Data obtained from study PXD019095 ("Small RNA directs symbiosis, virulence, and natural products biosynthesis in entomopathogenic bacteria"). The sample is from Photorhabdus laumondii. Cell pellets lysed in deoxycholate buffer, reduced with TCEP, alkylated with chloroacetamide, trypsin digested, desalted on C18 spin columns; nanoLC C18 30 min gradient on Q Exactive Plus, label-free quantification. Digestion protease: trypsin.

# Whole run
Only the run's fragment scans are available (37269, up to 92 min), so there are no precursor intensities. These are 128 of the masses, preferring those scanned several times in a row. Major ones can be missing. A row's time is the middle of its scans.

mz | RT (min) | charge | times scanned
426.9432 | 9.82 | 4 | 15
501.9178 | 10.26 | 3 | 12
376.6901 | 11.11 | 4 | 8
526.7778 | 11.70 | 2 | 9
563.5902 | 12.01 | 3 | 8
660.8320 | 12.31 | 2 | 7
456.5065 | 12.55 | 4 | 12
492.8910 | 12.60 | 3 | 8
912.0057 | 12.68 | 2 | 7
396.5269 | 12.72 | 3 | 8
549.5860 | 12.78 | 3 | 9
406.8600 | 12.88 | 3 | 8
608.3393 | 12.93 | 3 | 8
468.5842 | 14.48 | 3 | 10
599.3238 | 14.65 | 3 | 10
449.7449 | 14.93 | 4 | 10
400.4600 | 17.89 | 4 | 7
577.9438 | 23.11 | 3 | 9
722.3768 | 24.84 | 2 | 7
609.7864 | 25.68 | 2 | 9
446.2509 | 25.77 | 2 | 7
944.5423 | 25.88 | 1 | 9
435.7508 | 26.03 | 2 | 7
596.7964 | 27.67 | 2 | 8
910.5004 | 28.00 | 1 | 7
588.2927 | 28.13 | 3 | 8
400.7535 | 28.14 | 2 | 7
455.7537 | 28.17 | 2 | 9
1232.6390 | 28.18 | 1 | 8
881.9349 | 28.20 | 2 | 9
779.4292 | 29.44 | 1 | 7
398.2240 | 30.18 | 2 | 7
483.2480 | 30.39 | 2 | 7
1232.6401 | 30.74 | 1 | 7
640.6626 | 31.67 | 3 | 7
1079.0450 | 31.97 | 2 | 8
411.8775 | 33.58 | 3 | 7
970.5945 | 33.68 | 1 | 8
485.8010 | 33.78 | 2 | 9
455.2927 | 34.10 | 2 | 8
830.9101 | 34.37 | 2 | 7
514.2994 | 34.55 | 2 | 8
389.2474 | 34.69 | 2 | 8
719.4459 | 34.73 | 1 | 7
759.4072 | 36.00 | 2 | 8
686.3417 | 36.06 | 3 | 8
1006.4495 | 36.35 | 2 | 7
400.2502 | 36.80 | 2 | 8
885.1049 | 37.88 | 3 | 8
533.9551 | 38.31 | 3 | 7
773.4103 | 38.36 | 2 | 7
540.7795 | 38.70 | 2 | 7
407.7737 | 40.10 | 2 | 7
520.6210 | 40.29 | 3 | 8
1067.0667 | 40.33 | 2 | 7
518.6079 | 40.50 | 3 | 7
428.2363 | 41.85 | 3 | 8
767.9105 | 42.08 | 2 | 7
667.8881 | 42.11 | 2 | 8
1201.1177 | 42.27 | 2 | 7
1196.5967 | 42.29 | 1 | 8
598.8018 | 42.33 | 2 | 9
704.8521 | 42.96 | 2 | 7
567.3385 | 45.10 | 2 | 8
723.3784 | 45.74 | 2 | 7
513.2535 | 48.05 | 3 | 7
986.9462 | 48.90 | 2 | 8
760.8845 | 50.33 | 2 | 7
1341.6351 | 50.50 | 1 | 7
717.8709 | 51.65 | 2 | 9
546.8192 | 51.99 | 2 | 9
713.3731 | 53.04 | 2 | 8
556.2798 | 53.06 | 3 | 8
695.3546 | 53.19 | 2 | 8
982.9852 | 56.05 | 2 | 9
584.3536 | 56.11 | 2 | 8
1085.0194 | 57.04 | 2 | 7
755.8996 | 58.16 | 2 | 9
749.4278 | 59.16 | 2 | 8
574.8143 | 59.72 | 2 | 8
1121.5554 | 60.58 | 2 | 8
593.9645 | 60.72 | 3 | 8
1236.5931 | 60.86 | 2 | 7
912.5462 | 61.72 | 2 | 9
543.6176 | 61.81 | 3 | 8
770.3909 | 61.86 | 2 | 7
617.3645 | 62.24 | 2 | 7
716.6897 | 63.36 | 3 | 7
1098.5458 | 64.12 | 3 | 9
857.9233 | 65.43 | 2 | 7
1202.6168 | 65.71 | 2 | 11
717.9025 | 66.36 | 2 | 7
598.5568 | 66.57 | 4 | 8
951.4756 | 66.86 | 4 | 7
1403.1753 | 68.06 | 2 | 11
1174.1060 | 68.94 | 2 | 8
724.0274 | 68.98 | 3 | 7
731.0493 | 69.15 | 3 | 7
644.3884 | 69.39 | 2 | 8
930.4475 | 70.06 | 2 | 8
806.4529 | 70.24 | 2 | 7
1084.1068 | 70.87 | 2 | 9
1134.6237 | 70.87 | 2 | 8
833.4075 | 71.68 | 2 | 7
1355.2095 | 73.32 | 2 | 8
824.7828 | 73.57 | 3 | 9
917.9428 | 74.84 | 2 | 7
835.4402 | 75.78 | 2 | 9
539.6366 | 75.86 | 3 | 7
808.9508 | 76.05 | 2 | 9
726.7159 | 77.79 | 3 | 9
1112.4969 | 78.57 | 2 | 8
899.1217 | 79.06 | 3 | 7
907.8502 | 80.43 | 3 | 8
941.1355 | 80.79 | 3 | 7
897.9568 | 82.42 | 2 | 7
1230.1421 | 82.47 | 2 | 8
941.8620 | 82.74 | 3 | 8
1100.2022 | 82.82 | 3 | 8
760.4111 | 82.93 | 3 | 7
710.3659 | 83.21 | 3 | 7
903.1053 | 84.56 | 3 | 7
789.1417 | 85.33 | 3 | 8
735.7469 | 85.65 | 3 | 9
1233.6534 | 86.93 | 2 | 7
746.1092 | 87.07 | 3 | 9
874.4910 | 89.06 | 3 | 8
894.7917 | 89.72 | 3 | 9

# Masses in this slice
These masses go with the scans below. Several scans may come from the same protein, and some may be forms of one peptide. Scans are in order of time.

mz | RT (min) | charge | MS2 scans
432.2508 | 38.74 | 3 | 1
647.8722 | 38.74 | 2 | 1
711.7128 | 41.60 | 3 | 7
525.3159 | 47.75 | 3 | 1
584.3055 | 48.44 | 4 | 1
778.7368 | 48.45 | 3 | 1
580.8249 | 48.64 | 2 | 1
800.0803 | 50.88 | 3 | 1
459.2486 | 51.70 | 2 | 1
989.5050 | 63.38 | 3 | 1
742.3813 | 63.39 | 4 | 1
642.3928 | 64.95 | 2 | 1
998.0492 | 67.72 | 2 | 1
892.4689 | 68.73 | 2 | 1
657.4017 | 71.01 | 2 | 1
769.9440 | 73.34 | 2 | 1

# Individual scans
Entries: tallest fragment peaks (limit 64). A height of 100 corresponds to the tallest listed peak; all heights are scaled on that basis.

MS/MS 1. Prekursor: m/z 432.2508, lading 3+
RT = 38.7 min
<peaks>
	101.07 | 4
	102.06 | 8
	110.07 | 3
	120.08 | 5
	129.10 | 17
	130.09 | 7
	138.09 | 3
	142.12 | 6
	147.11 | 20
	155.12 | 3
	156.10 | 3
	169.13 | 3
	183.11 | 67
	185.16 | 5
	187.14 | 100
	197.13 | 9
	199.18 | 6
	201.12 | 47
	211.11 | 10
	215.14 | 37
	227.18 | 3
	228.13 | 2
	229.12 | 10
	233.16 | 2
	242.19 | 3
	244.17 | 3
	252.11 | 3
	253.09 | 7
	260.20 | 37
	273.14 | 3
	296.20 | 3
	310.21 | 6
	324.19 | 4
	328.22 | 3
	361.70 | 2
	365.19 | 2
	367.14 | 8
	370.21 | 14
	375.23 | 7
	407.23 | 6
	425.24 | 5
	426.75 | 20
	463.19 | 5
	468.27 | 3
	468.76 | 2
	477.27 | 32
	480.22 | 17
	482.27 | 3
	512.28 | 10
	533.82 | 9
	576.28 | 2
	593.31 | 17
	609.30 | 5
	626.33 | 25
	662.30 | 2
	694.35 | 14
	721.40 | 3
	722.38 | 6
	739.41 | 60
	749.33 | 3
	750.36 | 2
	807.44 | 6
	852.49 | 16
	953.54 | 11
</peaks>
Annotated peaks:
mz,ion
147.11,y1 +K
260.20,y2 +L
375.23,y3 +D
512.28,y4 +H
626.33,y5 +N
739.41,y6 +L
370.21,y6 2+
852.49,y7 +I
426.75,y7 2+
953.54,y8 +T
477.27,y8 2+
533.82,y9 2+ +I
229.12,b2 +EV
129.10,y1-H2O
130.09,y1-NH3
242.19,y2-H2O
609.30,y5-NH3
721.40,y6-H2O
722.38,y6-NH3
361.70,y6-NH3 2+
468.27,y8-H2O 2+
468.76,y8-NH3 2+
211.11,b2-H2O
324.19,b3-H2O
425.24,b4-H2O
102.06,a1
201.12,a2
187.14,internal IT-CO
197.13,internal IT-H2O
199.18,internal IL-CO
215.14,internal IT
227.18,internal IL
228.13,internal LN
252.11,internal NH
253.09,internal HD
310.21,internal ITI-H2O
328.22,internal ITI
365.19,internal LNH
367.14,internal NHD
480.22,internal LNHD
110.07,immonium H
Ranking:
1. EVITILNHDLK - very strong
Source protein: 4-hydroxythreonine-4-phosphate dehydrogenase (pdxA, A0A6L9JJT4)

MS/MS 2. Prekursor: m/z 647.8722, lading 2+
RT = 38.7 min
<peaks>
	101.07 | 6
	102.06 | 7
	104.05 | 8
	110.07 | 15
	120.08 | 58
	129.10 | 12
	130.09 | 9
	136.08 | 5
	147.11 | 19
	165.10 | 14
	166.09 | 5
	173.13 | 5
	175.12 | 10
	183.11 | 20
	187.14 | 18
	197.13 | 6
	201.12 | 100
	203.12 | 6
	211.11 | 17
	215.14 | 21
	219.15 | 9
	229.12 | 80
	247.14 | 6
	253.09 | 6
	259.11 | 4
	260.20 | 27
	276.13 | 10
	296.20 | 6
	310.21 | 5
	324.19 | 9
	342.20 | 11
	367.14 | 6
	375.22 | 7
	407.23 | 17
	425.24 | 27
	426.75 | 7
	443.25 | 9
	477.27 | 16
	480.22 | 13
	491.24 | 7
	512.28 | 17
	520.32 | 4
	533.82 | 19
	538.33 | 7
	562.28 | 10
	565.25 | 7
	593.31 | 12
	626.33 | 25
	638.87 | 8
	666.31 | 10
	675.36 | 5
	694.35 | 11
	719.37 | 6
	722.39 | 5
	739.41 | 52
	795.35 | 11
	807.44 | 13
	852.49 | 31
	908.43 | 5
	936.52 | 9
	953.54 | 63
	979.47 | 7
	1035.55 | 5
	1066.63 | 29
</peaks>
The same neutral mass as scan 1, at another charge and at about the same time. Recurring here: scan 1's y4, y5, y6, y7, y7 2+, y8, y8 2+ and y9 2+.
Annotated peaks:
mz,ion
147.11,y1 +K
260.20,y2 +L
375.22,y3 +D
512.28,y4 +H
626.33,y5 +N
739.41,y6 +L
852.49,y7 +I
426.75,y7 2+
953.54,y8 +T
477.27,y8 2+
1066.63,y9 +I
533.82,y9 2+
229.12,b2 +EV
342.20,b3 +I
443.25,b4 +T
1035.55,b9
129.10,y1-H2O
130.09,y1-NH3
722.39,y6-NH3
936.52,y8-NH3
211.11,b2-H2O
324.19,b3-H2O
425.24,b4-H2O
538.33,b5-H2O
102.06,a1
201.12,a2
638.87,precursor-H2O 2+
187.14,internal IT-CO
197.13,internal IT-H2O
215.14,internal IT
253.09,internal HD
367.14,internal NHD
480.22,internal LNHD
110.07,immonium H
Ranking:
1. EVITILNHDLK - very strong
Source protein: 4-hydroxythreonine-4-phosphate dehydrogenase (pdxA, A0A6L9JJT4)
Likely interfering peptide: FQYGQHTVAIETGMMAR (3+), giving y1 175.12, b2 276.13, y5 565.25, y6 666.31, y7 795.35, y8 908.43, y9 979.47

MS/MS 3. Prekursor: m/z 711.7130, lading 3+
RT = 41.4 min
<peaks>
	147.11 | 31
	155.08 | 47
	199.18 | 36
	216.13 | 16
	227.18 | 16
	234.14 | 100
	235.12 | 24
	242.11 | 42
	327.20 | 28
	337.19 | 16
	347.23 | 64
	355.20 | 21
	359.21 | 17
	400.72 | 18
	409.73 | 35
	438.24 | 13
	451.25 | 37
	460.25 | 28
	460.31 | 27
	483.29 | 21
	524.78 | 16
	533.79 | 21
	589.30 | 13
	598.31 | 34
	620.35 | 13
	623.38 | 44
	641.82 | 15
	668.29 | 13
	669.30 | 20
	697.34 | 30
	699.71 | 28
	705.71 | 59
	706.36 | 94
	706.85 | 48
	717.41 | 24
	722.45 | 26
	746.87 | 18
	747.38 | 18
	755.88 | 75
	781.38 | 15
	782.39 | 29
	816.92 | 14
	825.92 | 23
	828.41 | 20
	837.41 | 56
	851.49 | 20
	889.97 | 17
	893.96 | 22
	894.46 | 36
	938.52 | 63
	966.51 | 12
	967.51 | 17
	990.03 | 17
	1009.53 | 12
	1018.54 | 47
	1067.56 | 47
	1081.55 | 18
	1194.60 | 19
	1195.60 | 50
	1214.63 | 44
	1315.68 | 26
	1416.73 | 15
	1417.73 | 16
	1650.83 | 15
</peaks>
Annotated peaks: no ion series assigned
Ranking: unidentified

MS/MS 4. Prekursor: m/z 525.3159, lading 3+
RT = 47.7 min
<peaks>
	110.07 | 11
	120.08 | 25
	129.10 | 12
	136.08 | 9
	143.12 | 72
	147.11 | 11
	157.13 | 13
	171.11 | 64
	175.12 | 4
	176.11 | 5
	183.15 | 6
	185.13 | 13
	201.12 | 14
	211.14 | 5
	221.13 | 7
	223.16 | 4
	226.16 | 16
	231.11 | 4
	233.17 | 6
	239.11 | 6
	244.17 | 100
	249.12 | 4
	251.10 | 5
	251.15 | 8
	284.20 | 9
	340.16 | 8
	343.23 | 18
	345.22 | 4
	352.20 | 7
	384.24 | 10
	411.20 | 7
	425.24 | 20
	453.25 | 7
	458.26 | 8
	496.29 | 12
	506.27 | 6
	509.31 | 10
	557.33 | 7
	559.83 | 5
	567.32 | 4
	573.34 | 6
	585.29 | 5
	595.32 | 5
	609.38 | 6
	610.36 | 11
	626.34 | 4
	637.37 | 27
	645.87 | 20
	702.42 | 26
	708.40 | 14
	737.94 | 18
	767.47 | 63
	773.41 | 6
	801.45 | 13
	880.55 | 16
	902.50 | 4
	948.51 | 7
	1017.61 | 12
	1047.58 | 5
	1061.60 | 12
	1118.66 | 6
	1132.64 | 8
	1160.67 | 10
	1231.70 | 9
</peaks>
Annotated peaks:
mz,ion
147.11,y1 +K
244.17,y2 +P
343.23,y3 +V
458.26,y4 +D
767.47,y7 +PIV
384.24,y7 2+
880.55,y8 +L
1118.66,y10 +TH
559.83,y10 2+
610.36,y11 2+ +T
645.87,y12 2+ +A
702.42,y13 2+ +L
737.94,y14 2+ +A
171.11,b2 +VA
284.20,b3 +L
557.33,b6 +ATT
1017.61,b10
509.31,b10 2+
1231.70,b12 +VD
129.10,y1-H2O
226.16,y2-H2O
143.12,a2
157.13,internal AL-CO
183.15,internal LP-CO
185.13,internal AL
211.14,internal LP
223.16,internal HL-CO
239.11,internal TH
251.15,internal HL
340.16,internal TTH
352.20,internal THL
411.20,internal ATTH
425.24,internal PIVD
453.25,internal TTHL
110.07,immonium H
Ranking:
1. VALATTHLPIVDVPK - very strong
Source protein: 4-hydroxythreonine-4-phosphate dehydrogenase (pdxA, A0A6L9JJT4)

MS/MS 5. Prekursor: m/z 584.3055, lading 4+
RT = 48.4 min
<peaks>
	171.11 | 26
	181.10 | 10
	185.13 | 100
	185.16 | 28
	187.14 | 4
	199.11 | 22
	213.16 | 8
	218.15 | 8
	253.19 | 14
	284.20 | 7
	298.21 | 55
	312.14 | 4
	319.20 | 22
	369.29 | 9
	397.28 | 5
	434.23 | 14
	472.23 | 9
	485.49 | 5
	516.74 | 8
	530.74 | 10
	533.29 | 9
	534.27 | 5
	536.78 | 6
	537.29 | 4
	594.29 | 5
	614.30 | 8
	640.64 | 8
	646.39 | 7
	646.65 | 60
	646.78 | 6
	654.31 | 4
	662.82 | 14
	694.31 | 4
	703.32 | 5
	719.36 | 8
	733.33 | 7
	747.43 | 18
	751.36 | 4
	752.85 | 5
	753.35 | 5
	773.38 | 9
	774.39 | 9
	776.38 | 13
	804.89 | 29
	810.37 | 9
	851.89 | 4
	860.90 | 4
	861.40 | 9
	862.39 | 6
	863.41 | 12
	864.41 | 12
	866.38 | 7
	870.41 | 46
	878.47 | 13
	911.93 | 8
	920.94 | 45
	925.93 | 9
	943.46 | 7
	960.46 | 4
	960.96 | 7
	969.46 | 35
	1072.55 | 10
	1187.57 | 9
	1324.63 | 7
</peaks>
Annotated peaks:
mz,ion
218.15,y2 +AK
319.20,y3 +T
434.23,y4 +D
533.29,y5 +V
747.43,y7 +TL
878.47,y8 +M
1072.55,y10 +GH
536.78,y10 2+
1187.57,y11 +D
594.29,y11 2+
1324.63,y12 +H
662.82,y12 2+
719.36,y13 2+ +L
776.38,y14 2+ +N
804.89,y15 2+ +G
870.41,y16 2+ +M
920.94,y17 2+ +T
614.30,y17 3+
969.46,y18 2+ +P
646.65,y18 3+
185.13,b2 +IA
298.21,b3 +L
397.28,b4 +V
654.31,y12-NH3 2+
861.40,y16-H2O 2+
911.93,y17-H2O 2+
960.46,y18-H2O 2+
960.96,y18-NH3 2+
369.29,a4
171.11,internal PT-CO
181.10,internal PT-H2O
185.16,internal LV-CO
199.11,internal PT
213.16,internal LV
284.20,internal ALV
537.29,y10 2+ iso1
Ranking:
1. IALVPTMGNLHDGHMTLVDTAK - very strong
Source protein: Pantothenate synthetase (panC, Q7N870)

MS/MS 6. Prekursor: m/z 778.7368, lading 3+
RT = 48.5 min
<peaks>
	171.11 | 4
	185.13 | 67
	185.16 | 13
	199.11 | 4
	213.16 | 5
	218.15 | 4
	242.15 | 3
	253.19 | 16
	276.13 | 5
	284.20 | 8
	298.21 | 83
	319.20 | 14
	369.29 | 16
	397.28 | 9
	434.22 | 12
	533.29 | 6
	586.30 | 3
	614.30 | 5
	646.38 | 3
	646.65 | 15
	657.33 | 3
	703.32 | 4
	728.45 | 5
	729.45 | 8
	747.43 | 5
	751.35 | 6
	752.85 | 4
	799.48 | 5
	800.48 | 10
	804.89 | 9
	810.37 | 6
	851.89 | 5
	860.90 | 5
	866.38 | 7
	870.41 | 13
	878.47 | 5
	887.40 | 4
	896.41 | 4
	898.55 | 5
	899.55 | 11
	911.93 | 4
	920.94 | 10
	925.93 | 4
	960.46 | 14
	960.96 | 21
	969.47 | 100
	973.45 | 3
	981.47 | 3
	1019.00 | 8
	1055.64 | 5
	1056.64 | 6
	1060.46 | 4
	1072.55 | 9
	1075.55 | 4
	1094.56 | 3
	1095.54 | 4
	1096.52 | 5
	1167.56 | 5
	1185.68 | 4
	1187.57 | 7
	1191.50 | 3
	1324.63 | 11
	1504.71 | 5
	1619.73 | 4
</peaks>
The same neutral mass as scan 5, in a different charge state and at about the same time. Shared peaks include scan 5's y8, y10, y11, y12, y15 2+, y16 2+, y17 2+ and y18 2+.
Annotated peaks:
mz,ion
218.15,y2 +AK
319.20,y3 +T
434.22,y4 +D
533.29,y5 +V
646.38,y6 +L
747.43,y7 +T
878.47,y8 +M
1072.55,y10 +GH
1187.57,y11 +D
1324.63,y12 +H
804.89,y15 2+ +GNL
870.41,y16 2+ +M
920.94,y17 2+ +T
969.47,y18 2+ +P
1019.00,y19 2+ +V
1075.55,y20 2+ +L
185.13,b2 +IA
298.21,b3 +L
397.28,b4 +V
1094.56,b21 2+
911.93,y17-H2O 2+
960.46,y18-H2O 2+
960.96,y18-NH3 2+
369.29,a4
171.11,internal PT-CO
185.16,internal LV-CO
199.11,internal PT
213.16,internal LV
284.20,internal ALV
614.30,internal PTMGNL
Ranking:
1. IALVPTMGNLHDGHMTLVDTAK - very strong
Source protein: Pantothenate synthetase (panC, Q7N870)
Likely interfering peptide: AAVEEGVVAGGGVALVR (2+), giving b3 242.15, y8 728.45, y9 799.48, y10 898.55

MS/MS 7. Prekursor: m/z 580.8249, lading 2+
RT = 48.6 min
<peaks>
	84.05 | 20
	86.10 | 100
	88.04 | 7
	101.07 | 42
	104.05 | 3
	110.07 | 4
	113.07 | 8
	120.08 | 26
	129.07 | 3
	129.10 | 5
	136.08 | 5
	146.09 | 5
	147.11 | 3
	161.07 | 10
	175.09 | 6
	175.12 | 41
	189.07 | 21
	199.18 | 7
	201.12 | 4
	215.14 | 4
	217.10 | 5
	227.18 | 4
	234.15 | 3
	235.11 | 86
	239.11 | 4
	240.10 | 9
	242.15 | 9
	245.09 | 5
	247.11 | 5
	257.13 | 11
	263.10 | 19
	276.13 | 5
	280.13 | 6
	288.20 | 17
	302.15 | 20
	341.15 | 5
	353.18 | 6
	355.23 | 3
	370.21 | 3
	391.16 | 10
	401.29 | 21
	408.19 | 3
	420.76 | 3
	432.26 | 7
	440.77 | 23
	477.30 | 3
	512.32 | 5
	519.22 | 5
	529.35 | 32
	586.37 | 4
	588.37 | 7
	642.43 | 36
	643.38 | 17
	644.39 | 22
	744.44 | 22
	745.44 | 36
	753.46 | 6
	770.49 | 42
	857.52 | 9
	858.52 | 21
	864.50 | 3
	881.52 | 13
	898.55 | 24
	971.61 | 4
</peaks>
Annotated peaks:
mz,ion
175.12,y1 +R
288.20,y2 +I
401.29,y3 +L
529.35,y4 +Q
642.43,y5 +L
770.49,y6 +Q
898.55,y7 +Q
263.10,b2 +DF
391.16,b3 +Q
519.22,b4 +Q
512.32,y4-NH3
753.46,y6-NH3
881.52,y7-NH3
245.09,b2-H2O
88.04,a1
235.11,a2
199.18,internal LI-CO
227.18,internal LI
242.15,internal QL
257.13,internal QQ
276.13,internal FQ
355.23,internal LQL
370.21,internal QQL
84.05,immonium Q-NH3
86.10,immonium L/I
101.07,immonium Q
120.08,immonium F
Ranking:
1. DFQQLQLIR - very strong
Source protein: Pantothenate synthetase (panC, Q7N870)

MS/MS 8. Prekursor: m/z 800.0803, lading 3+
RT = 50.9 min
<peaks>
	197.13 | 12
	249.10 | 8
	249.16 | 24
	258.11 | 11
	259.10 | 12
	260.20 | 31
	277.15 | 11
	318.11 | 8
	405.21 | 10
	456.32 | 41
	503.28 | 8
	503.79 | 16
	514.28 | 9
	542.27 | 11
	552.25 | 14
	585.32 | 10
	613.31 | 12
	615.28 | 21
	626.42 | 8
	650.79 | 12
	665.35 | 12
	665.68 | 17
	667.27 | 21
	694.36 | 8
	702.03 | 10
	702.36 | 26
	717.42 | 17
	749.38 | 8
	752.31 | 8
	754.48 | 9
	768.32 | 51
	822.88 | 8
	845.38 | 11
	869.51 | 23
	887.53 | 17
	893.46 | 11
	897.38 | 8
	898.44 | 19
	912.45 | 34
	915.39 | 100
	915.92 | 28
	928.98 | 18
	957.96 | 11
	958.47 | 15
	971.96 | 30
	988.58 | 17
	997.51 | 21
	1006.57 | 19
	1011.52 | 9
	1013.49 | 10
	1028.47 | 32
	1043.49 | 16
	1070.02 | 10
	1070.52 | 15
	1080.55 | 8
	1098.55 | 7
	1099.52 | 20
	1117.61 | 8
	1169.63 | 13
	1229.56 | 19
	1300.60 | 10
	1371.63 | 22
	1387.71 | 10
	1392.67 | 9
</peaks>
Annotated peaks:
mz,ion
456.32,y4
626.42,y6 +GL
754.48,y7 +Q
869.51,y8 +D
1006.57,y9 +H
503.79,y9 2+
1169.63,y10 +Y
585.32,y10 2+
1387.71,y12 +SM
694.36,y12 2+
893.46,y16 2+
928.98,y17 2+ +A
997.51,y18 2+ +H
665.35,y18 3+
277.15,b2 +YL
405.21,b3 +Q
542.27,b4 +H
613.31,b5 +A
898.44,b8 +DAV
1011.52,b9 +L
1098.55,b10 +S
1392.67,b12 +MY
822.88,b14 2+ +HD
971.96,b17 2+ +QGL
1070.02,b19 2+ +PV
1080.55,b10-H2O
514.28,a4
258.11,internal ADA
665.68,y18 3+ iso1
1070.52,b19 2+ iso1
Ranking:
1. YLQHADAVLSMYHDQGLPVLK - very strong
Source protein: 4-hydroxythreonine-4-phosphate dehydrogenase (pdxA, A0A6L9JJT4)

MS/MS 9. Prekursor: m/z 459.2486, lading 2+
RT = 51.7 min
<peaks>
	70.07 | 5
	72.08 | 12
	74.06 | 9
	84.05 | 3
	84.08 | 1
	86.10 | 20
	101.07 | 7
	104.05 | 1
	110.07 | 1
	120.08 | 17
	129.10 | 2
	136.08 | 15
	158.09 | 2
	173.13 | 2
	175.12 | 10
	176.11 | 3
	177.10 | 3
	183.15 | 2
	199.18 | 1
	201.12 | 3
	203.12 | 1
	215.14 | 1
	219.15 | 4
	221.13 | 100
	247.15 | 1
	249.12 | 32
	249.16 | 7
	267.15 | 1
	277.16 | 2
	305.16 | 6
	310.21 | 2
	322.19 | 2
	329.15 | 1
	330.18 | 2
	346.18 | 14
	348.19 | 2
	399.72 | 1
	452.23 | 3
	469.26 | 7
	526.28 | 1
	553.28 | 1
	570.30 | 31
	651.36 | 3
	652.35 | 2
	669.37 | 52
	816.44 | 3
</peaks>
Annotated peaks:
mz,ion
175.12,y1 +R
322.19,y2 +F
469.26,y3 +F
570.30,y4 +T
669.37,y5 +V
816.44,y6 +F
249.12,b2 +TF
348.19,b3 +V
158.09,y1-NH3
305.16,y2-NH3
452.23,y3-NH3
553.28,y4-NH3
651.36,y5-H2O
652.35,y5-NH3
399.72,y6-H2O 2+
330.18,b3-H2O
74.06,a1
221.13,a2
173.13,internal VT-CO
201.12,internal VT
219.15,internal FV-CO
247.15,internal FV
72.08,immonium V
120.08,immonium F
Ranking:
1. TFVTFFR - very strong
Source protein: Uncharacterized protein (GPY51_10650, A0A6L9JNF6)

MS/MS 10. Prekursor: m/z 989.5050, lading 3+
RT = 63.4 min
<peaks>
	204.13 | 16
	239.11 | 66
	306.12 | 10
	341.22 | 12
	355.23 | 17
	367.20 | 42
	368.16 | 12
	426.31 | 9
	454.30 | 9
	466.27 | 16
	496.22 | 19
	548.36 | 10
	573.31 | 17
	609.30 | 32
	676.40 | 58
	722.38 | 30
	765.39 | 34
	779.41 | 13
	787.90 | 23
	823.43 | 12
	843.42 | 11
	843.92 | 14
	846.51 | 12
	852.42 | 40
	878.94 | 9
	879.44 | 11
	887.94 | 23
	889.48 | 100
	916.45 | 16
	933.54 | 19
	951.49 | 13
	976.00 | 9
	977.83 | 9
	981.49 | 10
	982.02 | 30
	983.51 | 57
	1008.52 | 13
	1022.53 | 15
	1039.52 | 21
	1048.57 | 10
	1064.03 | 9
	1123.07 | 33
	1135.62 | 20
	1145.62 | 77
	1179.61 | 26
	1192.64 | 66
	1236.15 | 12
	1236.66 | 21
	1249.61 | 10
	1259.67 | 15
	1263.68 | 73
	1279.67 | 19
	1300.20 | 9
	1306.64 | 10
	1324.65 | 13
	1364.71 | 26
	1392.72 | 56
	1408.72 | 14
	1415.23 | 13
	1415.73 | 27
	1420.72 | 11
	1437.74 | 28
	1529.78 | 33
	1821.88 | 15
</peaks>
Annotated peaks:
mz,ion
548.36,y4
889.48,y7 +PDE
1135.62,y9 +FV
1192.64,y10 +G
1263.68,y11 +A
1392.72,y12 +E
1529.78,y13 +H
765.39,y13 2+
1008.52,y18 2+
1123.07,y20 2+ +TQ
1179.61,y21 2+ +L
1236.15,y22 2+ +L
1364.71,y24 2+ +EQ
1415.23,y25 2+ +T
239.11,b2 +HT
368.16,b3 +E
496.22,b4 +Q
609.30,b5 +L
722.38,b6 +L
823.43,b7 +T
951.49,b8 +Q
1022.53,b9 +A
1324.65,b12 +SSQ
1437.74,b13 +L
787.90,b14 2+ +H
852.42,b15 2+ +E
887.94,b16 2+ +A
916.45,b17 2+ +G
1039.52,b19 2+ +FV
1064.03,y19-NH3 2+
1306.64,b12-H2O
1420.72,b13-NH3
843.42,b15-H2O 2+
843.92,b15-NH3 2+
878.94,b16-H2O 2+
879.44,b16-NH3 2+
983.51,precursor-H2O 3+
355.23,internal QLL
1236.66,y22 2+ iso1
1415.73,y25 2+ iso1
Ranking:
1. HTEQLLTQASSQLHEAGFVPDELFIR - very strong
Source protein: Pantothenate synthetase (panC, Q7N870)

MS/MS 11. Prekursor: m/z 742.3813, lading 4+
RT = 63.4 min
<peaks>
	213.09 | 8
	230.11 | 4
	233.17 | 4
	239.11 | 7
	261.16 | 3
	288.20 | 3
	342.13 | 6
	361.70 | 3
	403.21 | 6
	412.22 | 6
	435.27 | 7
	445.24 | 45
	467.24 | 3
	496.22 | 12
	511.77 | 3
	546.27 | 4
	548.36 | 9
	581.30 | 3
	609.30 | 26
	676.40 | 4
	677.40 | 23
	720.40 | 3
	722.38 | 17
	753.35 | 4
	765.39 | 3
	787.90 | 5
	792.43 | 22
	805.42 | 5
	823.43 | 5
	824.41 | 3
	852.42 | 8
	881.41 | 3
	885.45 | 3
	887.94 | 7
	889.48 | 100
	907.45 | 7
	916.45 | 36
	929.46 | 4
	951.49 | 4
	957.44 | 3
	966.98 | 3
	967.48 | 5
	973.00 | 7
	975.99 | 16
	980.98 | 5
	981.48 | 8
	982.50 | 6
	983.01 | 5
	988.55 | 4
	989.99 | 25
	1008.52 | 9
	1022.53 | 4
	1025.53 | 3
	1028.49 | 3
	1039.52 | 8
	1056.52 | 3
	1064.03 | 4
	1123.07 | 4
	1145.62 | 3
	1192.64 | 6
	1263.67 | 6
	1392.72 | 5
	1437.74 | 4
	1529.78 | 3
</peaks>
Same neutral mass as scan 10, in a different charge state and at about the same time. The peaks in common include that scan's y7, y10, y11, y12, y13, y13 2+, y18 2+ and y20 2+.
Annotated peaks:
mz,ion
288.20,y2 +IR
435.27,y3 +F
548.36,y4 +L
677.40,y5 +E
792.43,y6 +D
889.48,y7 +P
445.24,y7 2+
988.55,y8 +V
1192.64,y10 +GF
1263.67,y11 +A
1392.72,y12 +E
1529.78,y13 +H
765.39,y13 2+
973.00,y17 2+
1008.52,y18 2+ +A
1123.07,y20 2+ +TQ
239.11,b2 +HT
496.22,b4 +EQ
609.30,b5 +L
722.38,b6 +L
361.70,b6 2+
823.43,b7 +T
412.22,b7 2+
951.49,b8 +Q
1022.53,b9 +A
511.77,b9 2+
1437.74,b13
787.90,b14 2+ +H
852.42,b15 2+ +E
887.94,b16 2+ +A
916.45,b17 2+ +G
989.99,b18 2+ +F
1039.52,b19 2+ +V
1064.03,y19-NH3 2+
805.42,b7-H2O
403.21,b7-H2O 2+
467.24,b8-H2O 2+
907.45,b17-H2O 2+
980.98,b18-H2O 2+
981.48,b18-NH3 2+
581.30,a5
213.09,internal PD
230.11,internal TQ
233.17,internal LF-CO
261.16,internal LF
342.13,internal PDE
Ranking:
1. HTEQLLTQASSQLHEAGFVPDELFIR - very strong
Source protein: Pantothenate synthetase (panC, Q7N870)

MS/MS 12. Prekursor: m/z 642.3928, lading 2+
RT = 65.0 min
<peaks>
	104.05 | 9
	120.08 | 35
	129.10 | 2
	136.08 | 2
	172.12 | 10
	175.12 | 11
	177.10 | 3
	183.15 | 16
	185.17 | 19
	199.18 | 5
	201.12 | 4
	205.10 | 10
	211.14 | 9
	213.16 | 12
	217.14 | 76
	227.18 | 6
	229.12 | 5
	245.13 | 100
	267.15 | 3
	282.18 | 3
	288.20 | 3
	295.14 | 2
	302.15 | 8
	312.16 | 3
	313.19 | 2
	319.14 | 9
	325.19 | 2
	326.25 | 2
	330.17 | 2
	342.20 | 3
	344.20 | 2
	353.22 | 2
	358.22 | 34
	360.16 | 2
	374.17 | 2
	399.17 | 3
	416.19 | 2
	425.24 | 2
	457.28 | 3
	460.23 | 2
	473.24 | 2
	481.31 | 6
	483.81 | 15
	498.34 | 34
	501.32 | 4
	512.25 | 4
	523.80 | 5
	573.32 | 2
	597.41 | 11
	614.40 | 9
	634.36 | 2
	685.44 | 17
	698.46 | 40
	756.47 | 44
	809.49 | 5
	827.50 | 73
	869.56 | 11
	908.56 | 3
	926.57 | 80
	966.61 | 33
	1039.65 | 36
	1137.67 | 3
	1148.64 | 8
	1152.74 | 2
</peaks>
Annotated peaks:
mz,ion
175.12,y1 +R
288.20,y2 +L
498.34,y4 +PI
597.41,y5 +V
698.46,y6 +T
827.50,y7 +E
926.57,y8 +V
1039.65,y9 +I
1152.74,y10 +L
245.13,b2 +ML
358.22,b3 +I
457.28,b4 +V
481.31,y4-NH3
809.49,y7-H2O
908.56,y8-H2O
217.14,a2
183.15,internal PI-CO
185.17,internal IV-CO
199.18,internal LI-CO
201.12,internal TV
211.14,internal PI
213.16,internal IV
227.18,internal LI
229.12,internal VE
312.16,internal VET-H2O
326.25,internal LIV
330.17,internal VET
342.20,internal IVE
104.05,immonium M
Ranking:
1. MLIVETVPILR - very strong
Source protein: Pantothenate synthetase (panC, Q7N870)

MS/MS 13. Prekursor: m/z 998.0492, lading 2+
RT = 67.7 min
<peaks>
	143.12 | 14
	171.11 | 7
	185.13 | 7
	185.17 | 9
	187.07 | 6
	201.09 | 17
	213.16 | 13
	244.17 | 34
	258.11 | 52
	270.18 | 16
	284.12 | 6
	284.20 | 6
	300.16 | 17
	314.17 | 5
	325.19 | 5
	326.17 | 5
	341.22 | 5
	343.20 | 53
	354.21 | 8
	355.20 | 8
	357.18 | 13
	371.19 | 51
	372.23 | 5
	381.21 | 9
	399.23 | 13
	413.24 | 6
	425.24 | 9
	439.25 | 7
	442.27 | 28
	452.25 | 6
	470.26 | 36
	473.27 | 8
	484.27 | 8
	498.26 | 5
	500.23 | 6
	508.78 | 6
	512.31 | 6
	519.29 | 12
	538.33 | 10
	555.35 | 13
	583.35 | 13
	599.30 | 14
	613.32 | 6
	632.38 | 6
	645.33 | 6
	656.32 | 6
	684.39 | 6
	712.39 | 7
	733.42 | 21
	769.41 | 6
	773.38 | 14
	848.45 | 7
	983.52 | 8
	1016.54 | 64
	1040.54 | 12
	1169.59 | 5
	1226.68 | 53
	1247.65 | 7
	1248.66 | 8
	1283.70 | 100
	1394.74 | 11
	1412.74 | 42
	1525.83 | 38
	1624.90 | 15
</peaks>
Annotated peaks:
mz,ion
244.17,y2 +PK
372.23,y3 +Q
519.29,y4 +F
632.38,y5 +L
733.42,y6 +T
848.45,y7 +D
1016.54,y9 +PA
508.78,y9 2+
1226.68,y11 +PL
1283.70,y12 +G
1412.74,y13 +E
1525.83,y14 +L
1624.90,y15 +V
201.09,b2 +AE
258.11,b3 +G
371.19,b4 +I
470.26,b5 +V
583.35,b6 +L
712.39,b7 +E
769.41,b8 +G
354.21,y3-H2O
355.20,y3-NH3
1394.74,y13-H2O
452.25,b5-H2O
343.20,a4
442.27,a5
555.35,a6
684.39,a7
143.12,internal GI-CO
171.11,internal GI
185.17,internal IV-CO
187.07,internal EG
213.16,internal IV
270.18,internal GIV
284.12,internal EGP
300.16,internal EGI
399.23,internal EGIV
498.26,internal PADTL
645.33,internal PADTLF
Ranking:
1. AEGIVLEGPLPADTLFQPK - very strong
Source protein: 4-hydroxythreonine-4-phosphate dehydrogenase (pdxA, A0A6L9JJT4)

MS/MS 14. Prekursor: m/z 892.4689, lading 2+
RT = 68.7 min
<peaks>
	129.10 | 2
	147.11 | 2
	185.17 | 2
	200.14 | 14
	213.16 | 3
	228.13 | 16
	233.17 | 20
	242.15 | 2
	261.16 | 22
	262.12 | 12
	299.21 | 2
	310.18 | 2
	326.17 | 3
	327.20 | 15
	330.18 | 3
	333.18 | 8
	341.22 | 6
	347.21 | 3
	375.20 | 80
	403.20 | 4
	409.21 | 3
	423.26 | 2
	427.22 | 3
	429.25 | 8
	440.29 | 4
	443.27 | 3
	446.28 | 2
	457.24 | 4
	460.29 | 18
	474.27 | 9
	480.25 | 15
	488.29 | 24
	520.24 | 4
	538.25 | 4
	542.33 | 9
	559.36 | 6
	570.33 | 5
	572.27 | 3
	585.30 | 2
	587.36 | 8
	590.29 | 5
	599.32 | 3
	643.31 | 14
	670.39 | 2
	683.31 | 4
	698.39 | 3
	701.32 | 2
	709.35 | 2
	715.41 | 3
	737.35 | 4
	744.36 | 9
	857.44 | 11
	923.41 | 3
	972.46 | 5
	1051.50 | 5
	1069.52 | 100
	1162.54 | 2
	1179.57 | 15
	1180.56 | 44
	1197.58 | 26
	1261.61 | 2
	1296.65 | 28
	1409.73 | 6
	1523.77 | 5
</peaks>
Annotated peaks:
mz,ion
147.11,y1 +K
333.18,y3 +GE
480.25,y4 +F
643.31,y5 +Y
744.36,y6 +T
857.44,y7 +L
972.46,y8 +D
1069.52,y9 +P
1197.58,y10 +Q
1296.65,y11 +V
1409.73,y12 +L
1523.77,y13 +N
261.16,b2 +LF
375.20,b3 +N
488.29,b4 +L
587.36,b5 +V
715.41,b6 +Q
129.10,y1-H2O
1179.57,y10-H2O
1180.56,y10-NH3
590.29,y10-H2O 2+
570.33,b5-NH3
698.39,b6-NH3
233.17,a2
347.21,a3
460.29,a4
559.36,a5
185.17,internal LV-CO
200.14,internal NL-CO
213.16,internal LV
228.13,internal NL
262.12,internal FN
326.17,internal PDL
327.20,internal NLV
341.22,internal LVQ
427.22,internal PDLT
474.27,internal FNLV
737.35,internal PDLTYF
Ranking:
1. LFNLVQPDLTYFGEK - very strong
Source protein: Pantothenate synthetase (panC, Q7N870)

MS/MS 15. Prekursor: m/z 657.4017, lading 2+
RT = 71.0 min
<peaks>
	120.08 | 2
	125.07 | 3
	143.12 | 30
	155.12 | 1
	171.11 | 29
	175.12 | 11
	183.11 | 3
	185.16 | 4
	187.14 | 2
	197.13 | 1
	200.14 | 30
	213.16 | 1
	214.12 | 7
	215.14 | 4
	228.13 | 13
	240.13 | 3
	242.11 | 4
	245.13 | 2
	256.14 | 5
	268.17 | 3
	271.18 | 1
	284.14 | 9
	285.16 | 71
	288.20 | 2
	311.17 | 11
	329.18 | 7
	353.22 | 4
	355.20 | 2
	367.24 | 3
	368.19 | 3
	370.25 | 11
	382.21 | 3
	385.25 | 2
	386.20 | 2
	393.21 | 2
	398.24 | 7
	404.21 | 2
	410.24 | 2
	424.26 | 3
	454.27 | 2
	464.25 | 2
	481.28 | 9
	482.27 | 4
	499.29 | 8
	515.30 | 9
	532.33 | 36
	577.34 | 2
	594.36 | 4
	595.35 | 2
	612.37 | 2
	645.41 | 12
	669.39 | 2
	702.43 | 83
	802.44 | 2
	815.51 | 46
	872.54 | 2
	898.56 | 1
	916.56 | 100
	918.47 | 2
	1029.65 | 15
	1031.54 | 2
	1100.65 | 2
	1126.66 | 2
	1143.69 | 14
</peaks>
Annotated peaks:
mz,ion
175.12,y1 +R
288.20,y2 +I
532.33,y4 +PF
645.41,y5 +L
702.43,y6 +G
815.51,y7 +L
916.56,y8 +T
1029.65,y9 +I
1143.69,y10 +N
171.11,b2 +AV
285.16,b3 +N
398.24,b4 +I
499.29,b5 +T
612.37,b6 +L
669.39,b7 +G
271.18,y2-NH3
515.30,y4-NH3
898.56,y8-H2O
1126.66,y10-NH3
481.28,b5-H2O
482.27,b5-NH3
594.36,b6-H2O
595.35,b6-NH3
143.12,a2
370.25,a4
187.14,internal IT-CO
197.13,internal IT-H2O
200.14,internal NI-CO
214.12,internal VN
215.14,internal IT
228.13,internal NI
245.13,internal PF
268.17,internal GLP
311.17,internal NIT-H2O
329.18,internal NIT
385.25,internal ITLG
120.08,immonium F
Ranking:
1. AVNITLGLPFIR - very strong
Source protein: 4-hydroxythreonine-4-phosphate dehydrogenase (pdxA, A0A6L9JJT4)

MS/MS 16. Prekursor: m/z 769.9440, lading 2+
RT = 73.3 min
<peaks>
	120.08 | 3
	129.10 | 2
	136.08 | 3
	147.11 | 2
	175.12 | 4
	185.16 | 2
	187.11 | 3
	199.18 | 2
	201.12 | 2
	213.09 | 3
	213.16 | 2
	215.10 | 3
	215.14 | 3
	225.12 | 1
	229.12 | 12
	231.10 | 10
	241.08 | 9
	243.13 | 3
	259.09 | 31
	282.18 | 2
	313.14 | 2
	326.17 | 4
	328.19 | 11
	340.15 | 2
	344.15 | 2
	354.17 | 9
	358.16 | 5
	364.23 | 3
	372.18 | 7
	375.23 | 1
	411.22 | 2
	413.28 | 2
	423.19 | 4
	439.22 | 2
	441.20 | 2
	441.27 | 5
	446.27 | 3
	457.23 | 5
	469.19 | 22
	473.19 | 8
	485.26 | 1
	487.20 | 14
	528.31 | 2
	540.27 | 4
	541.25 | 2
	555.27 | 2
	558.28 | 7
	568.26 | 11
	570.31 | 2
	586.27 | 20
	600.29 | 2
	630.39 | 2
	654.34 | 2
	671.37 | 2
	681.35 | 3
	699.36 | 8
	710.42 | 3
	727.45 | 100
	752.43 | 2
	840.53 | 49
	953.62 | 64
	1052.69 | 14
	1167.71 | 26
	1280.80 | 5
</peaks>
Annotated peaks:
mz,ion
175.12,y1 +R
375.23,y3 +SL
446.27,y4 +A
630.39,y6 +AL
727.45,y7 +P
364.23,y7 2+
840.53,y8 +I
953.62,y9 +I
1052.69,y10 +V
1167.71,y11 +D
1280.80,y12 +I
259.09,b2 +EE
372.18,b3 +I
487.20,b4 +D
586.27,b5 +V
699.36,b6 +I
710.42,y7-NH3
241.08,b2-H2O
354.17,b3-H2O
469.19,b4-H2O
568.26,b5-H2O
681.35,b6-H2O
231.10,a2
558.28,a5
671.37,a6
185.16,internal VI-CO
187.11,internal DV-CO
201.12,internal SL
213.16,internal VI
215.10,internal DV
215.14,internal EI-CO
225.12,internal EI-H2O
229.12,internal ID
243.13,internal EI
282.18,internal IPA
328.19,internal IDV
340.15,internal EID-H2O
358.16,internal EID
441.27,internal IDVI
457.23,internal EIDV
Ranking:
1. EEIDVIIPALASLR - very strong
Source protein: 4-hydroxythreonine-4-phosphate dehydrogenase (pdxA, A0A6L9JJT4)

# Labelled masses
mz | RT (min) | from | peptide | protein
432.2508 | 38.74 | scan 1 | EVITILNHDLK | pdxA
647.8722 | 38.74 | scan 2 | EVITILNHDLK | pdxA
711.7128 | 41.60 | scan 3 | not assigned | -
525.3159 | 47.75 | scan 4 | VALATTHLPIVDVPK | pdxA
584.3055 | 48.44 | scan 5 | IALVPTMGNLHDGHMTLVDTAK | panC
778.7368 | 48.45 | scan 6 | IALVPTMGNLHDGHMTLVDTAK | panC
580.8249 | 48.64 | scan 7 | DFQQLQLIR | panC
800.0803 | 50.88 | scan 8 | YLQHADAVLSMYHDQGLPVLK | pdxA
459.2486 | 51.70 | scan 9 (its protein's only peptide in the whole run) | TFVTFFR | Uncharacterized protein (A0A6L9JNF6) (rests on one peptide)
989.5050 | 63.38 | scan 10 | HTEQLLTQASSQLHEAGFVPDELFIR | panC
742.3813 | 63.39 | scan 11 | HTEQLLTQASSQLHEAGFVPDELFIR | panC
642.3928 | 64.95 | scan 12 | MLIVETVPILR | panC
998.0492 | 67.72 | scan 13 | AEGIVLEGPLPADTLFQPK | pdxA
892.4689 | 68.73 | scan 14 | LFNLVQPDLTYFGEK | panC
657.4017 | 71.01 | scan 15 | AVNITLGLPFIR | pdxA
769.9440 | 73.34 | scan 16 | EEIDVIIPALASLR | pdxA

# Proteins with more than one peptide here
- Scans 1, 2, 4, 8, 13, 15 and 16: 6 peptides of 4-hydroxythreonine-4-phosphate dehydrogenase (pdxA, A0A6L9JJT4). These scans cover residues 169-183, 192-202, 230-283 and 290-301 of its 339 residues.
- Scans 5, 6, 7, 10, 11, 12 and 14: 5 peptides of Pantothenate synthetase (panC, Q7N870). These scans cover residues 1-11, 24-45, 137-160 and 221-246 of its 284 residues.